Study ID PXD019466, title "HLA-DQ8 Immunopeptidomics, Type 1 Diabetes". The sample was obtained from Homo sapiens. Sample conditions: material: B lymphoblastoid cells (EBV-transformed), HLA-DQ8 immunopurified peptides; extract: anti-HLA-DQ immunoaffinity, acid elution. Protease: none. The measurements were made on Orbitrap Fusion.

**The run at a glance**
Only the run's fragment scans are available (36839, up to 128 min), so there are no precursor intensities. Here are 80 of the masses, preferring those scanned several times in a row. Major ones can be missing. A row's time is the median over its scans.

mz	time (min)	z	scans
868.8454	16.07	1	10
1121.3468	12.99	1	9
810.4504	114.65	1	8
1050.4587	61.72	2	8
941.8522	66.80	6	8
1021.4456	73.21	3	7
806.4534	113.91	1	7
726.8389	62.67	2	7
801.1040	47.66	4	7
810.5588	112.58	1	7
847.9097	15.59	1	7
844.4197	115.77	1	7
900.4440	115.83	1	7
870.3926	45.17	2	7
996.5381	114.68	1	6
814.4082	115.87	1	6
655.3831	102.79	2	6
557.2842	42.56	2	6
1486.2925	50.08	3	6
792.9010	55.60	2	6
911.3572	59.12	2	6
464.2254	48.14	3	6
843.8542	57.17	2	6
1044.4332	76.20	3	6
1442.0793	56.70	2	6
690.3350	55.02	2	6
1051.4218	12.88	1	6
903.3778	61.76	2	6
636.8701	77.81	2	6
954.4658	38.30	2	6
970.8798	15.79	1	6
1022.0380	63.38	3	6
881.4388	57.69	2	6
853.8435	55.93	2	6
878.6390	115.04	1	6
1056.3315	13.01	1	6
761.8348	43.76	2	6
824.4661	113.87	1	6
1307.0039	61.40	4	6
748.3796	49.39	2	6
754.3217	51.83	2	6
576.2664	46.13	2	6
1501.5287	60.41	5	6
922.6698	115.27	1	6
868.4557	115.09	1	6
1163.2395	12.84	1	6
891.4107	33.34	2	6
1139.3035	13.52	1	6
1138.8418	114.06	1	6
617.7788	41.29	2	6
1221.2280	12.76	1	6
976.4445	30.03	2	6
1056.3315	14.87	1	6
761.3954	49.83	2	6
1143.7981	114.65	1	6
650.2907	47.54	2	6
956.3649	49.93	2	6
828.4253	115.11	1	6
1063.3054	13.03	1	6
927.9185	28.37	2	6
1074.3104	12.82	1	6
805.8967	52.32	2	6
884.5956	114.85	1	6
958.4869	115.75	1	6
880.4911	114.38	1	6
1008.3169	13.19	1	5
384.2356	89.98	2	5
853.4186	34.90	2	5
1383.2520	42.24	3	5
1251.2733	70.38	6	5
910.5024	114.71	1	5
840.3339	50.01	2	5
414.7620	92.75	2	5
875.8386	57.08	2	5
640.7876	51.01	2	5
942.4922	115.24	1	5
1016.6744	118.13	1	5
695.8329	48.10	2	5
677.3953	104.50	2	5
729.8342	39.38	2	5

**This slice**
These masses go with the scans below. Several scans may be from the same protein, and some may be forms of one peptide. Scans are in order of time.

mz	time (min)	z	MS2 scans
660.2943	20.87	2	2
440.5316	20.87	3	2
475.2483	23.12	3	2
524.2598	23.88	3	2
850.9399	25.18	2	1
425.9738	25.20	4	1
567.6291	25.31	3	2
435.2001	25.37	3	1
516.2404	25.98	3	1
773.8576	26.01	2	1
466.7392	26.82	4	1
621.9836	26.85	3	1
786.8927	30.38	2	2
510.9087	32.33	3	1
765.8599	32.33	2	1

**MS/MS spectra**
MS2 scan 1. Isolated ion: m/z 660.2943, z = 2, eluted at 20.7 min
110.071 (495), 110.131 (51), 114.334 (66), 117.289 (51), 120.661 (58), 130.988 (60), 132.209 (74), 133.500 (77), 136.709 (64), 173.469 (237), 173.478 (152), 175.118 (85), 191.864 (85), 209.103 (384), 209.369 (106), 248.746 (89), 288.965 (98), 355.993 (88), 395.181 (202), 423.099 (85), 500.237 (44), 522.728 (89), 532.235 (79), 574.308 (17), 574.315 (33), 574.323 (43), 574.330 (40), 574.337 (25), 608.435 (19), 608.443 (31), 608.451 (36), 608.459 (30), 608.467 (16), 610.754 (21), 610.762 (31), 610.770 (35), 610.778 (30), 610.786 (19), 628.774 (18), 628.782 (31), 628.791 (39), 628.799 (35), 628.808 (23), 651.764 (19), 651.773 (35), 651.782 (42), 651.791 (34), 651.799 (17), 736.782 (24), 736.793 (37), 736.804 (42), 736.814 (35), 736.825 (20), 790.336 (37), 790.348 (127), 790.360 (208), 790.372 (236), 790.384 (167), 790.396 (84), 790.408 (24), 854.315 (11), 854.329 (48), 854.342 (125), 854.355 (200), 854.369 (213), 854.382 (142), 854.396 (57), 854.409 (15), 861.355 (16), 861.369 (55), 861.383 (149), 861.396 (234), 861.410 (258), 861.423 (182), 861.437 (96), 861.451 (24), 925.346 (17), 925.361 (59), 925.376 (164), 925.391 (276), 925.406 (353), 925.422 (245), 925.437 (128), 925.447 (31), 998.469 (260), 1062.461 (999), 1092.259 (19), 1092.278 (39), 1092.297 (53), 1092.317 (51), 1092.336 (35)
Match: WAHASTSAM[+15.9949]ADR (85%); else another sequence or form (15%)
From: Cathepsin Z (CTSZ, Q9UBR2)
Fragment matches:
y1: 175.118
y8: 854.369
y9: 925.406
y10: 1062.461
b3: 395.181
y8-CH4SO: 790.372
y9-CH4SO: 861.410
y10-CH4SO: 998.469
y10-H2O(2+): 522.728
prec-NH3(2+): 651.782
imm. H: 110.071

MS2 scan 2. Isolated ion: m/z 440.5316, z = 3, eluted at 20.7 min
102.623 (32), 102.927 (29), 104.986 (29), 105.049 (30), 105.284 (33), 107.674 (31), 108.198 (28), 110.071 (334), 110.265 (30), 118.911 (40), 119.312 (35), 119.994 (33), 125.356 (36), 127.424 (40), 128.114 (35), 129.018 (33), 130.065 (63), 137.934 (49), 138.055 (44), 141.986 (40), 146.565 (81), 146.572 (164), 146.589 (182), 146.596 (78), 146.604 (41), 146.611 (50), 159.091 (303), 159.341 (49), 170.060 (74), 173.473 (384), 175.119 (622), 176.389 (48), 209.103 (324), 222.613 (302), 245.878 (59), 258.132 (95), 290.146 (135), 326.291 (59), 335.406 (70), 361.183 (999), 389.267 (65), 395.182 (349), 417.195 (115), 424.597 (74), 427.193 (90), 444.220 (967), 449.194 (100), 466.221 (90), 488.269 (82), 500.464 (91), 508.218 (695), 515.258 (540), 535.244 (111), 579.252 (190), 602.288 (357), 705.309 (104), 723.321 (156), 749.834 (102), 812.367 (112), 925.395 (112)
The same neutral mass as scan 1, in a different charge state and at about the same time. The peaks in common include that scan's b3, y1 and y9.
Match: WAHASTSAM[+15.9949]ADR (99%)
From: Cathepsin Z (CTSZ, Q9UBR2)
Fragment matches:
y1: 175.119
y2: 290.146
y3: 361.183
y4: 508.218
y5: 579.252
y9: 925.395
b3: 395.182
b4: 466.221
b8: 812.367
y4-CH4SO: 444.220
y5-CH4SO: 515.258
y6-CH4SO: 602.288
b5-H2O: 535.244
b7-H2O: 723.321
internal-AH: 209.103
imm. H: 110.071
imm. W: 159.091

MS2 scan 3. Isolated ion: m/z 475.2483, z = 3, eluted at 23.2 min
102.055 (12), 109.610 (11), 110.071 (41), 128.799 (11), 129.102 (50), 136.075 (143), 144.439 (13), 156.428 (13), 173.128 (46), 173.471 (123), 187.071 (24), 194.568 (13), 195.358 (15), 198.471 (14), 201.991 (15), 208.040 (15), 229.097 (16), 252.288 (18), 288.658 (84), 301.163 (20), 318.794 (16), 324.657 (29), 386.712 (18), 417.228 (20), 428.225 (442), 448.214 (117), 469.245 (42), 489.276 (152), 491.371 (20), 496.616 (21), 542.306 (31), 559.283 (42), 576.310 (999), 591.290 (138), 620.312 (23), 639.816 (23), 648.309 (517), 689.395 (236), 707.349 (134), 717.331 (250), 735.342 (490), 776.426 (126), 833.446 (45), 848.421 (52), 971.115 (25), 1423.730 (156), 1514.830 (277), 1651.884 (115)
Match: RVGDYGSLSGREK (99%)
From: Cathepsin Z (CTSZ, Q9UBR2)
Fragment matches:
y4: 489.276
y5: 576.310
y5(2+): 288.658
y6: 689.395
y7: 776.426
y8: 833.446
y8(2+): 417.228
b4: 428.225
b5: 591.290
b6: 648.309
b6(2+): 324.657
b7: 735.342
b8: 848.421
y1-H2O: 129.102
y5-NH3: 559.283
b7-H2O: 717.331
a6: 620.312
a7: 707.349
prec-H2O(3+): 469.245
prec: 1423.730
internal-SGR: 301.163
imm. E: 102.055
imm. Y: 136.075

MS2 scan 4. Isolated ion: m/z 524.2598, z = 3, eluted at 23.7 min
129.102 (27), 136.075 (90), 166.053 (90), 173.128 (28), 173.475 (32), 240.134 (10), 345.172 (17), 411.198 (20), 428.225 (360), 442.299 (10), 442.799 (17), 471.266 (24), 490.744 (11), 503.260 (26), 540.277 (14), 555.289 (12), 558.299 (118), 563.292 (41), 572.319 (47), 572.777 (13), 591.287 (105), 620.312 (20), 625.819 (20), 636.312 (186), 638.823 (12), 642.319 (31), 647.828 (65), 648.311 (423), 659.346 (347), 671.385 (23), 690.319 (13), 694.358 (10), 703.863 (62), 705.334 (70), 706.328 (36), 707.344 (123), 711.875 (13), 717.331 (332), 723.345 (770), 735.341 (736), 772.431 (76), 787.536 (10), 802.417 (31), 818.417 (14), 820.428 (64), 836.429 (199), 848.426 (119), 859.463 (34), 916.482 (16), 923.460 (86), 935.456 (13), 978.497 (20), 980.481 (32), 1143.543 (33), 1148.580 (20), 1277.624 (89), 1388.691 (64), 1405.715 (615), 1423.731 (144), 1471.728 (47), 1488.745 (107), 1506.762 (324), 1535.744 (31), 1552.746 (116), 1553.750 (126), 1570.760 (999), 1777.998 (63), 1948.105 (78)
Relative to scan 3, the neutral mass is about 147.03 Da heavier. Shared peaks include that scan's b4, b5, b6, b7 and b8. Shifted by that mass: that scan's y4 to 636.312 (y5 here), y5 to 723.345 (y6 here), y6 to 836.429 (y7 here), y7 to 923.460 (y8 here), y8 to 980.481 (y9 here).
Match: RVGDYGSLSGREKM[+15.9949] (99%)
From: Cathepsin Z (CTSZ, Q9UBR2)
Fragment matches:
y1: 166.053
y5: 636.312
y6: 723.345
y7: 836.429
y8: 923.460
y9: 980.481
y9(2+): 490.744
y10: 1143.543
b4: 428.225
b5: 591.287
b6: 648.311
b7: 735.341
b8: 848.426
b9: 935.456
b11: 1148.580
b12: 1277.624
b13: 1405.715
y6-CH4SO: 659.346
y6-H2O: 705.334
y7-CH4SO: 772.431
y7-H2O: 818.417
y8-CH4SO: 859.463
y9-CH4SO: 916.482
b4-NH3: 411.198
b7-H2O: 717.331
b13-NH3: 1388.691
b13-H2O(2+): 694.358
a5: 563.292
a6: 620.312
a7: 707.344
a8: 820.428
prec: 1570.760
internal-GREK: 471.266
imm. Y: 136.075

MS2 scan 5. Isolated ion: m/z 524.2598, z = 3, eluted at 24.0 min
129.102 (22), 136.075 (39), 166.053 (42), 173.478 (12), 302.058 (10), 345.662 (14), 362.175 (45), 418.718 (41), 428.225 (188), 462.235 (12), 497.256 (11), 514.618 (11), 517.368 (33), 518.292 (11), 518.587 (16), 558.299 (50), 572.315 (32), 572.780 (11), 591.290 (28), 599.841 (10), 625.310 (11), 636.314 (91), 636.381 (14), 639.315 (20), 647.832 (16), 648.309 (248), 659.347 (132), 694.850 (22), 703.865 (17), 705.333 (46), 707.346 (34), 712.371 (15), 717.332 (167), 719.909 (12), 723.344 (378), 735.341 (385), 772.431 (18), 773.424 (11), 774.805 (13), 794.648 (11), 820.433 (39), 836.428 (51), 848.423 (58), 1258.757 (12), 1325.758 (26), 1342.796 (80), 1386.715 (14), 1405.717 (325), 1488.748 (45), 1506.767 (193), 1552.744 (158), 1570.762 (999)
Same precursor as scan 4 and at about the same time. Recurring here: that scan's b6, b7, b8, b13, y1, y5, y6 and y7.
Match: RVGDYGSLSGREKM[+15.9949] (99%)
From: Cathepsin Z (CTSZ, Q9UBR2)
Fragment matches:
y1: 166.053
y5: 636.314
y6: 723.344
y6(2+): 362.175
y7: 836.428
y7(2+): 418.718
y8(2+): 462.235
b4: 428.225
b5: 591.290
b6: 648.309
b7: 735.341
b8: 848.423
b12(2+): 639.315
b13: 1405.717
y5-CH4SO: 572.315
y6-CH4SO: 659.347
y6-H2O: 705.333
y7-CH4SO: 772.431
b7-H2O: 717.332
b13-NH3(2+): 694.850
a7: 707.346
a8: 820.433
prec-NH3(3+): 518.587
prec: 1570.762
imm. Y: 136.075

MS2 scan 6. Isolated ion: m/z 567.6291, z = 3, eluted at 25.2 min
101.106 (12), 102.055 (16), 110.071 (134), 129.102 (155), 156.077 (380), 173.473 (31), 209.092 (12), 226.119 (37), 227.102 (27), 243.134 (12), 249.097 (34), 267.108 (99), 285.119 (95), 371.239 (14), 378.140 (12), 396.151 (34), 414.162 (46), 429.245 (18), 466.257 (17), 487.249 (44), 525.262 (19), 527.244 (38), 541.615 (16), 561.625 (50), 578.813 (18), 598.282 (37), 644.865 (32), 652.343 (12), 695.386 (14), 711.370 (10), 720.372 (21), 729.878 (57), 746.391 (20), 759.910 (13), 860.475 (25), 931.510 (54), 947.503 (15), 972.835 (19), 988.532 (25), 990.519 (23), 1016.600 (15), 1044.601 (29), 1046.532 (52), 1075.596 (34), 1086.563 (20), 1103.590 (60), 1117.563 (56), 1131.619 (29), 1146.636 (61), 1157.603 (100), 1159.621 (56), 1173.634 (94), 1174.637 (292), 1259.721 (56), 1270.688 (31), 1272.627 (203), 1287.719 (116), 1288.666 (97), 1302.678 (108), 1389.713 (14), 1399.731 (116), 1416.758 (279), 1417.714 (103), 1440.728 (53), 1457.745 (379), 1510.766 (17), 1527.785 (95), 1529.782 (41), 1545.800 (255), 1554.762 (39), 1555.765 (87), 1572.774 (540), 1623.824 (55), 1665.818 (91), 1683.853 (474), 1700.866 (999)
Match: KDGKGARYNLAIEEH (99%)
From: Cathepsin Z (CTSZ, Q9UBR2)
Fragment matches:
y1: 156.077
y2: 285.119
y3: 414.162
y4: 527.244
y5: 598.282
y6: 711.370
y11: 1272.627
y13: 1457.745
y14: 1572.774
b4: 429.245
b9: 990.519
b10: 1103.590
b11: 1174.637
b12: 1287.719
b13: 1416.758
b14: 1545.800
y2-H2O: 267.108
y3-H2O: 396.151
y13-NH3: 1440.728
y13-H2O(2+): 720.372
y14-H2O: 1554.762
b2-H2O: 226.119
b2-NH3: 227.102
b9-NH3(2+): 487.249
b10-NH3: 1086.563
b11-NH3: 1157.603
b11-H2O(2+): 578.813
b12-NH3: 1270.688
b13-NH3: 1399.731
b14-H2O: 1527.785
a1: 101.106
a10: 1075.596
a11: 1146.636
a12: 1259.721
prec-H2O(3+): 561.625
prec: 1700.866
internal-IE: 243.134
imm. E: 102.055
imm. H: 110.071

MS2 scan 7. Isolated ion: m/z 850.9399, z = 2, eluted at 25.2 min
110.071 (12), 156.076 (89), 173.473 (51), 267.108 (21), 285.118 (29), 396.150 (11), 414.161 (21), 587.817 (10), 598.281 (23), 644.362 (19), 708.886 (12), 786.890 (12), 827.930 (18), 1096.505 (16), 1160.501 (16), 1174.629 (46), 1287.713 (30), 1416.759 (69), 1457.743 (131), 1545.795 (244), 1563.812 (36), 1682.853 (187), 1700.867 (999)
Same neutral mass as scan 6, in a different charge state and at about the same time. Recurring here: that scan's b12, b13, b14, y1, y2, y3, y5 and y13.
Match: KDGKGARYNLAIEEH (99%)
From: Cathepsin Z (CTSZ, Q9UBR2)
Fragment matches:
y1: 156.076
y2: 285.118
y3: 414.161
y5: 598.281
y13: 1457.743
y14(2+): 786.890
b11: 1174.629
b11(2+): 587.817
b12: 1287.713
b12(2+): 644.362
b13: 1416.759
b13(2+): 708.886
b14: 1545.795
y2-H2O: 267.108
y3-H2O: 396.150
prec: 1700.867
imm. H: 110.071

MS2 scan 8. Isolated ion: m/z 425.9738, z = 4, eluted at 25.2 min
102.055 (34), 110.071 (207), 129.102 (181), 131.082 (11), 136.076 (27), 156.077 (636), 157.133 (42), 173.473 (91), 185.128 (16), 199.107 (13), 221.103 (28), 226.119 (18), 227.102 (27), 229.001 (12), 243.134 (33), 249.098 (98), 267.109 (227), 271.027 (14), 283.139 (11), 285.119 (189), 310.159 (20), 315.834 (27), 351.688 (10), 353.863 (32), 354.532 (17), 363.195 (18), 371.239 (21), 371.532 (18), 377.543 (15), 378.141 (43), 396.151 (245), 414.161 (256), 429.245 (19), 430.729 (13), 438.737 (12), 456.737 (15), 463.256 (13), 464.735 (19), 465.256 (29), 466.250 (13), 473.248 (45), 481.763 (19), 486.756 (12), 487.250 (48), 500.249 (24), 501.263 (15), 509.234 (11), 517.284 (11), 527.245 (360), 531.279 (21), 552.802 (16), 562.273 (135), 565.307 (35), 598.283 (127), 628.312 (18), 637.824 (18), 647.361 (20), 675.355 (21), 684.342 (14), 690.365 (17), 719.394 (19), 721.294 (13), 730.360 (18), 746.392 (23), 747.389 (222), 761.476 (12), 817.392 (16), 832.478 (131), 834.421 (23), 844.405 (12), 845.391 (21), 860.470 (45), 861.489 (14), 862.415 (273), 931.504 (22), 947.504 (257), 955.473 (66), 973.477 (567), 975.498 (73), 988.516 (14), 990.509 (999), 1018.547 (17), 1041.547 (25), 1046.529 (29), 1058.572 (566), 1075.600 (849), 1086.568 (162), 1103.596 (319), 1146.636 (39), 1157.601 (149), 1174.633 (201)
Same neutral mass as scan 6, at another charge and at about the same time. Recurring here: that scan's b9, b10, b11, y1, y2, y3, y4 and y5.
Match: KDGKGARYNLAIEEH (99%)
From: Cathepsin Z (CTSZ, Q9UBR2)
Fragment matches:
y1: 156.077
y2: 285.119
y3: 414.161
y4: 527.245
y5: 598.283
b4: 429.245
b8(2+): 438.737
b9: 990.509
b10: 1103.596
b11: 1174.633
y2-H2O: 267.109
y3-H2O: 396.151
y4-H2O: 509.234
y11-NH3(2+): 628.312
b2-H2O: 226.119
b2-NH3: 227.102
b3-H2O: 283.139
b9-NH3: 973.477
b9-H2O(2+): 486.756
b9-NH3(2+): 487.250
b10-NH3: 1086.568
b11-NH3: 1157.601
a10: 1075.600
a11: 1146.636
internal-LA-CO: 157.133
internal-LA: 185.128
internal-IE: 243.134
imm. E: 102.055
imm. H: 110.071
imm. Y: 136.076

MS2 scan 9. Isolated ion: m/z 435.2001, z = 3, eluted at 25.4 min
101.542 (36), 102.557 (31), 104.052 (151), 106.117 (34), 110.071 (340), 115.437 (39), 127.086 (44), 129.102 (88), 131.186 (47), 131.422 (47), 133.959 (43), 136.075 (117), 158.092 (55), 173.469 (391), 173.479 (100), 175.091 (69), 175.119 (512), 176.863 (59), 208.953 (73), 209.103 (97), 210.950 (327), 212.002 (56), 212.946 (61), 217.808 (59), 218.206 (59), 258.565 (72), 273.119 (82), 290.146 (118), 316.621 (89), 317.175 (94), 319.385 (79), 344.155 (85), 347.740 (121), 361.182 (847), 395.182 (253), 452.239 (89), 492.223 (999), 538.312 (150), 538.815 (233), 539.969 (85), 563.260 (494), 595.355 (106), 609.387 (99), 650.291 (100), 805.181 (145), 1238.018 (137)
Compared with scan 2, the neutral mass is about 15.99 Da lighter. Shared peaks include scan 2's b3, y1, y2 and y3. Moved by the same mass: scan 2's y4 to 492.223, y5 to 563.260.
Match: WAHASTSAMADR (99%)
From: Cathepsin Z (CTSZ, Q9UBR2)
Fragment matches:
y1: 175.119
y2: 290.146
y3: 361.182
y4: 492.223
y5: 563.260
y6: 650.291
b3: 395.182
y1-NH3: 158.092
y2-NH3: 273.119
y3-NH3: 344.155
internal-AH: 209.103
imm. M: 104.052
imm. H: 110.071

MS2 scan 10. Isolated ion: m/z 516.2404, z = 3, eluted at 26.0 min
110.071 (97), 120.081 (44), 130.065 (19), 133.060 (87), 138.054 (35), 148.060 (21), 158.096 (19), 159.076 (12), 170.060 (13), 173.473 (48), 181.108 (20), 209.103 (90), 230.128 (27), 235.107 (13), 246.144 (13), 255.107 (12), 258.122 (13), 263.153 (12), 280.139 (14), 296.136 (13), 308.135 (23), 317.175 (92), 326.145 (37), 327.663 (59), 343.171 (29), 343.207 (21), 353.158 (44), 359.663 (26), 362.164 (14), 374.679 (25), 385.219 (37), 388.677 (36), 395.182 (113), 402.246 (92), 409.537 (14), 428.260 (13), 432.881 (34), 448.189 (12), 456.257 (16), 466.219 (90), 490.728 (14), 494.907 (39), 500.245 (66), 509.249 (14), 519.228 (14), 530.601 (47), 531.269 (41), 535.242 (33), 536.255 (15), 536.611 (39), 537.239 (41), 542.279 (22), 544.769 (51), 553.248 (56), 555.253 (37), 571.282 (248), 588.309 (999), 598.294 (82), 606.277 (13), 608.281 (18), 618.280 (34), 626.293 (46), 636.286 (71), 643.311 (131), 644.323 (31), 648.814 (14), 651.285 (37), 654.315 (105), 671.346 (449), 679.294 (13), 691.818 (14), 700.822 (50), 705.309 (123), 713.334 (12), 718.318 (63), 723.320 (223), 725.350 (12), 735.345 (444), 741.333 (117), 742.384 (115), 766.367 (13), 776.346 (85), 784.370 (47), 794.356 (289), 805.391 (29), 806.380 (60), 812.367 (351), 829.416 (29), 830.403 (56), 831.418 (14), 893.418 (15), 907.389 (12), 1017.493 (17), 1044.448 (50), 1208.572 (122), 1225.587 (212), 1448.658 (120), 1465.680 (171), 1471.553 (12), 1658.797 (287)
Against scan 2, the neutral mass is about 227.13 Da heavier. Shared peaks include that scan's b3, b4 and b8. Shifted by that mass: that scan's y1 to 402.246 (y3 here), y3 to 588.309 (y5 here), y4 to 735.345 (y6 here), y5 to 806.380 (y7 here).
Match: WAHASTSAM[+15.9949]ADRIN (99%)
From: Cathepsin Z (CTSZ, Q9UBR2)
Fragment matches:
y1: 133.060
y2: 246.144
y3: 402.246
y5: 588.309
y6: 735.345
y7: 806.380
y8: 893.418
b2: 258.122
b3: 395.182
b4: 466.219
b5: 553.248
b7: 741.333
b8: 812.367
b12(2+): 651.285
y3-NH3: 385.219
y4-NH3: 500.245
y5-NH3: 571.282
y6-CH4SO: 671.346
y6-NH3: 718.318
y6-NH3(2+): 359.663
y7-CH4SO: 742.384
y8-CH4SO: 829.416
y10-CH4SO: 1017.493
y12-CH4SO: 1225.587
b5-H2O: 535.242
b6-H2O: 636.286
b7-H2O: 723.320
b7-H2O(2+): 362.164
b8-H2O: 794.356
a2: 230.128
a7: 713.334
a8: 784.370
prec-CH4SO(3+): 494.907
internal-AS: 159.076
internal-AH-CO: 181.108
internal-AH: 209.103
internal-AHA: 280.139
internal-HAS: 296.136
internal-ADR: 343.171
internal-ADRI: 456.257
imm. H: 110.071

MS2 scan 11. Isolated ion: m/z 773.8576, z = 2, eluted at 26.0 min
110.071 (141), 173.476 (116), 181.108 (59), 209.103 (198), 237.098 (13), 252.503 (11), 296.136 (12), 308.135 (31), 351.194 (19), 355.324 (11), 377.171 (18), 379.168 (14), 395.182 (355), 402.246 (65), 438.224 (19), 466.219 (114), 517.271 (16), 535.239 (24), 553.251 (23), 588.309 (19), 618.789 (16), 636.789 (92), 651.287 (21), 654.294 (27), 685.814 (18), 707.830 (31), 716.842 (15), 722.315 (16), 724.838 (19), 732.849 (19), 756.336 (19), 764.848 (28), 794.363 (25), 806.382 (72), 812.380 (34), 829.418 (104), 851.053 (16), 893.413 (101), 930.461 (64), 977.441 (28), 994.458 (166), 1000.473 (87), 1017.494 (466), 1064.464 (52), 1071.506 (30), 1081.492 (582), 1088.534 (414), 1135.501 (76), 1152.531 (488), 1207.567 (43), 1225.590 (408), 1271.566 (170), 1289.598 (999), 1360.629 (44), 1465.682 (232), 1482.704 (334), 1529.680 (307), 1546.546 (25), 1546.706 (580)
Same neutral mass as scan 10, in a different charge state and at about the same time. The peaks in common include scan 10's b3, b4, b5, b12(2+), y3, y5, y7 and y8.
Match: WAHASTSAM[+15.9949]ADRIN (99%)
From: Cathepsin Z (CTSZ, Q9UBR2)
Fragment matches:
y3: 402.246
y4: 517.271
y5: 588.309
y7: 806.382
y8: 893.413
y9: 994.458
y10: 1081.492
y11: 1152.531
y12: 1289.598
y13: 1360.629
b3: 395.182
b4: 466.219
b5: 553.251
b6: 654.294
b12(2+): 651.287
b13(2+): 707.830
y8-CH4SO: 829.418
y9-CH4SO: 930.461
y9-NH3: 977.441
y10-CH4SO: 1017.494
y10-NH3: 1064.464
y11-CH4SO: 1088.534
y11-NH3: 1135.501
y12-CH4SO: 1225.590
y12-NH3(2+): 636.789
b3-H2O: 377.171
b5-H2O: 535.239
b8-H2O: 794.363
a4: 438.224
prec-H2O(2+): 764.848
prec: 1546.706
internal-AH-CO: 181.108
internal-AH: 209.103
internal-HAS: 296.136
imm. H: 110.071

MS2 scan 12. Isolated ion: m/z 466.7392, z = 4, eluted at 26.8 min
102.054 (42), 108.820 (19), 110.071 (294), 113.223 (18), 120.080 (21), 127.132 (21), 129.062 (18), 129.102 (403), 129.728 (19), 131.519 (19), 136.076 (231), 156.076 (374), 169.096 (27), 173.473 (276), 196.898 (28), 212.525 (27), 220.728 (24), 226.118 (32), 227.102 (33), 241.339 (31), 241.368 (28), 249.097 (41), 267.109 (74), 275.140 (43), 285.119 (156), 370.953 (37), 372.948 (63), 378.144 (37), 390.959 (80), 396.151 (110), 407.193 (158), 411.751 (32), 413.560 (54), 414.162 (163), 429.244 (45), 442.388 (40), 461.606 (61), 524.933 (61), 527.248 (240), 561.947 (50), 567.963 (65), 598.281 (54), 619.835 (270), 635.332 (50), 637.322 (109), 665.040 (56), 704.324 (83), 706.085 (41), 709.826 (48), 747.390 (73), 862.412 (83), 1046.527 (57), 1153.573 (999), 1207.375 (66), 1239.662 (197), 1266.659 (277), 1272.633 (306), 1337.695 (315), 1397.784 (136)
Against scan 8, the neutral mass is about 163.06 Da heavier. The peaks in common include scan 8's y1, y2, y3, y4 and y5. Shifted by that mass: scan 8's b9 to 1153.573 (b10 here), b10 to 1266.659 (b11 here), b11 to 1337.695 (b12 here).
Match: YKDGKGARYNLAIEEH (95%)
From: Cathepsin Z (CTSZ, Q9UBR2)
Fragment matches:
y1: 156.076
y2: 285.119
y3: 414.162
y4: 527.248
y5: 598.281
y11: 1272.633
y14(3+): 524.933
b3: 407.193
b10: 1153.573
b11: 1266.659
b12: 1337.695
y2-H2O: 267.109
y3-H2O: 396.151
b2-NH3: 275.140
internal-KDGK: 429.244
imm. E: 102.054
imm. H: 110.071
imm. Y: 136.076

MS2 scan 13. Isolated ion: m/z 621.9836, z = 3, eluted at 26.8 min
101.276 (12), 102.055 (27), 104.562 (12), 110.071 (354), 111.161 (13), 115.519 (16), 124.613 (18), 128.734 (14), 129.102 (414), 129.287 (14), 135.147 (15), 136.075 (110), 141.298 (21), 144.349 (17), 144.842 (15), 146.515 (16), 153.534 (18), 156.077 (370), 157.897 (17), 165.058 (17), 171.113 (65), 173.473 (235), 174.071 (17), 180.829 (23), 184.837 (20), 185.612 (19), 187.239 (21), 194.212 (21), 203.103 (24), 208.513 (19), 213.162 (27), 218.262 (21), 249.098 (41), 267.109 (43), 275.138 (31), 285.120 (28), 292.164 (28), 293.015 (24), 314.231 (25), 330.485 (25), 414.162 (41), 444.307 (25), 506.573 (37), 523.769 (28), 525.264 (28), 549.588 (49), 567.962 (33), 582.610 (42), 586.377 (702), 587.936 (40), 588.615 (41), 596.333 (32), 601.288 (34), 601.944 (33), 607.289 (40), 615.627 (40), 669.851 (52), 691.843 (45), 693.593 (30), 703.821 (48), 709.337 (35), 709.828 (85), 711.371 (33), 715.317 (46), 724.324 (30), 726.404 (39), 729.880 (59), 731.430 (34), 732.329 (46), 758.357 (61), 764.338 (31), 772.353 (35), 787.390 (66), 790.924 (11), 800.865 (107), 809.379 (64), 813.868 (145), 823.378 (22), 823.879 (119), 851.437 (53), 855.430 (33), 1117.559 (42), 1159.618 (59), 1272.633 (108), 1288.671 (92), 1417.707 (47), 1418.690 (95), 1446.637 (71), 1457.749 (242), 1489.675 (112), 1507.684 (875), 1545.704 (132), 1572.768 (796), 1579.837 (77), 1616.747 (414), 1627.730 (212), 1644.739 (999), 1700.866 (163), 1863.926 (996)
The same neutral mass as scan 12, at another charge and at about the same time. The peaks in common include that scan's y1, y2, y3 and y11.
Match: YKDGKGARYNLAIEEH (99%)
From: Cathepsin Z (CTSZ, Q9UBR2)
Fragment matches:
y1: 156.077
y2: 285.120
y3: 414.162
y6: 711.371
y11: 1272.633
y13: 1457.749
y14: 1572.768
y15: 1700.866
b2: 292.164
b14: 1579.837
y2-H2O: 267.109
b2-NH3: 275.138
prec: 1863.926
imm. E: 102.055
imm. H: 110.071
imm. Y: 136.075

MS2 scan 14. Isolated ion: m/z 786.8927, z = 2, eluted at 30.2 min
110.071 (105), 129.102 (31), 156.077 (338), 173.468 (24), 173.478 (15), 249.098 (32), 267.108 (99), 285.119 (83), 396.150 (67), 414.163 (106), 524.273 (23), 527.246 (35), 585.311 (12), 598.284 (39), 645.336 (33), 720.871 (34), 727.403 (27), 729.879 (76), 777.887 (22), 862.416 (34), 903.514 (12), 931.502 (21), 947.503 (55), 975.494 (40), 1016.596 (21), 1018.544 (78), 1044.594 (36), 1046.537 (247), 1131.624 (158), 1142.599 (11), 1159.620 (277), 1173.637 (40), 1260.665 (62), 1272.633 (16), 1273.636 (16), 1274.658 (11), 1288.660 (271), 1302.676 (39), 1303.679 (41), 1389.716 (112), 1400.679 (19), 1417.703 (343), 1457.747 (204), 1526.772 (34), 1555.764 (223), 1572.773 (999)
Against scan 7, the neutral mass is about 128.09 Da lighter. Recurring here: scan 7's y1, y2, y3, y5 and y13. Shifted by that mass: scan 7's b11 to 1046.537 (b10 here), b12 to 1159.620 (b11 here), b13 to 1288.660 (b12 here), b14 to 1417.703 (b13 here).
Match: DGKGARYNLAIEEH (99%)
From: Cathepsin Z (CTSZ, Q9UBR2)
Fragment matches:
y1: 156.077
y2: 285.119
y3: 414.163
y4: 527.246
y5: 598.284
y11: 1272.633
y13: 1457.747
b6: 585.311
b8: 862.416
b9: 975.494
b10: 1046.537
b11: 1159.620
b12: 1288.660
b13: 1417.703
y2-H2O: 267.108
y3-H2O: 396.150
y13-NH3(2+): 720.871
b11-NH3: 1142.599
b13-NH3: 1400.679
a9: 947.503
a10: 1018.544
a11: 1131.624
a12: 1260.665
a13: 1389.716
prec-H2O(2+): 777.887
prec: 1572.773
imm. H: 110.071
y11+i: 1273.636

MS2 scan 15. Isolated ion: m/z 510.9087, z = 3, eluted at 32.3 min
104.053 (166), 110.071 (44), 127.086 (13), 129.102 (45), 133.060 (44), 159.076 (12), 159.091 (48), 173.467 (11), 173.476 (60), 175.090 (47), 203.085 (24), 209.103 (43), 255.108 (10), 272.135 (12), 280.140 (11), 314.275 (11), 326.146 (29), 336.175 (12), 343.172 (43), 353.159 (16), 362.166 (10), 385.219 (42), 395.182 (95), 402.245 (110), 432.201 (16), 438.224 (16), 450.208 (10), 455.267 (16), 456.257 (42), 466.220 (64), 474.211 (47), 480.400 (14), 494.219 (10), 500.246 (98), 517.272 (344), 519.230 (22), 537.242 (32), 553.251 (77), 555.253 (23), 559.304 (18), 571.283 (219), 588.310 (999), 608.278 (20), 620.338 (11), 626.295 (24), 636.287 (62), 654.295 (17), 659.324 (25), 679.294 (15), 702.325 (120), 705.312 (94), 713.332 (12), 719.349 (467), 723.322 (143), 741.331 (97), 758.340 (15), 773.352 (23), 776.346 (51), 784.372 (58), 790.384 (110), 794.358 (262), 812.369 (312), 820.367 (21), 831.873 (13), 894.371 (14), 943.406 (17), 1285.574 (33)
Against scan 10, this peptide measures about 16.00 Da lighter. Recurring here: that scan's b3, b4, b5, b7, b8, y1, y3 and y5. Moved by the same mass: scan 10's y6 to 719.349, y7 to 790.384.
Match: WAHASTSAMADRIN (98%)
From: Cathepsin Z (CTSZ, Q9UBR2)
Fragment matches:
y1: 133.060
y3: 402.245
y4: 517.272
y5: 588.310
y6: 719.349
y7: 790.384
b3: 395.182
b4: 466.220
b5: 553.251
b6: 654.295
b7: 741.331
b8: 812.369
b9: 943.406
b12: 1285.574
y3-NH3: 385.219
y4-NH3: 500.246
y5-NH3: 571.283
y6-NH3: 702.325
y7-NH3: 773.352
b6-H2O: 636.287
b7-H2O: 723.322
b7-H2O(2+): 362.166
b8-H2O: 794.358
a4: 438.224
a7: 713.332
a8: 784.372
internal-AS: 159.076
internal-AM-CO: 175.090
internal-AM: 203.085
internal-AH: 209.103
internal-DR: 272.135
internal-AHA: 280.140
internal-ADR: 343.172
internal-ADRI: 456.257
internal-MADR: 474.211
imm. M: 104.053
imm. H: 110.071
imm. W: 159.091

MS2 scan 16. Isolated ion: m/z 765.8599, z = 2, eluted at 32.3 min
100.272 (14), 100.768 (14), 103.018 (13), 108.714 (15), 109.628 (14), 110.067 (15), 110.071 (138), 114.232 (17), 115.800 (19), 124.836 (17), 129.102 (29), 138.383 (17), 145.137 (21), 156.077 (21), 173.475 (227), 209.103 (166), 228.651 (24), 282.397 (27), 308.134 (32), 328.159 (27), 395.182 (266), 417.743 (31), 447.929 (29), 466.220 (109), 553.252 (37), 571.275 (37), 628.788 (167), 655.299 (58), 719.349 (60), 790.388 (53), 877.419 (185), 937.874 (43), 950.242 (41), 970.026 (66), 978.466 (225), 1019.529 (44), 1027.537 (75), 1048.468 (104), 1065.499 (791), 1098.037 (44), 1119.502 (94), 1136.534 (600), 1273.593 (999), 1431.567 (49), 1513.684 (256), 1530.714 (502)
Same neutral mass as scan 15, in a different charge state and at about the same time. Shared peaks include that scan's b3, b4, b5, y6 and y7.
Match: WAHASTSAMADRIN (99%)
From: Cathepsin Z (CTSZ, Q9UBR2)
Fragment matches:
y6: 719.349
y7: 790.388
y8: 877.419
y9: 978.466
y10: 1065.499
y11: 1136.534
y12: 1273.593
b3: 395.182
b4: 466.220
b5: 553.252
y10-NH3: 1048.468
y11-NH3: 1119.502
y12-NH3(2+): 628.788
prec: 1530.714
internal-AH: 209.103
imm. H: 110.071

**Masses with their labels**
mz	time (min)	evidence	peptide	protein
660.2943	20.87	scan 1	WAHASTSAM[+15.9949]ADR	CTSZ
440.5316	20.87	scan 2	WAHASTSAM[+15.9949]ADR	CTSZ
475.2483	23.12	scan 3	RVGDYGSLSGREK	CTSZ
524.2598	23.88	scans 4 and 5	RVGDYGSLSGREKM[+15.9949]	CTSZ
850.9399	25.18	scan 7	KDGKGARYNLAIEEH	CTSZ
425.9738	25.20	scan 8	KDGKGARYNLAIEEH	CTSZ
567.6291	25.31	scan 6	KDGKGARYNLAIEEH	CTSZ
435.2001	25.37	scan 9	WAHASTSAMADR	CTSZ
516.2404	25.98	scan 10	WAHASTSAM[+15.9949]ADRIN	CTSZ
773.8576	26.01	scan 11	WAHASTSAM[+15.9949]ADRIN	CTSZ
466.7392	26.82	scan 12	YKDGKGARYNLAIEEH	CTSZ
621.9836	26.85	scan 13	YKDGKGARYNLAIEEH	CTSZ
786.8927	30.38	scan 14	DGKGARYNLAIEEH	CTSZ
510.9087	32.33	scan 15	WAHASTSAMADRIN	CTSZ
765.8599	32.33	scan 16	WAHASTSAMADRIN	CTSZ

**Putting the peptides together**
- Scans 1, 2, 3, 4, 5, 6, 7, 8, 9, 10, 11, 12, 13, 14, 15 and 16: 7 peptides of Cathepsin Z (CTSZ, Q9UBR2). These scans cover residues 93-106, 189-202 and 280-295 of its 303 residues.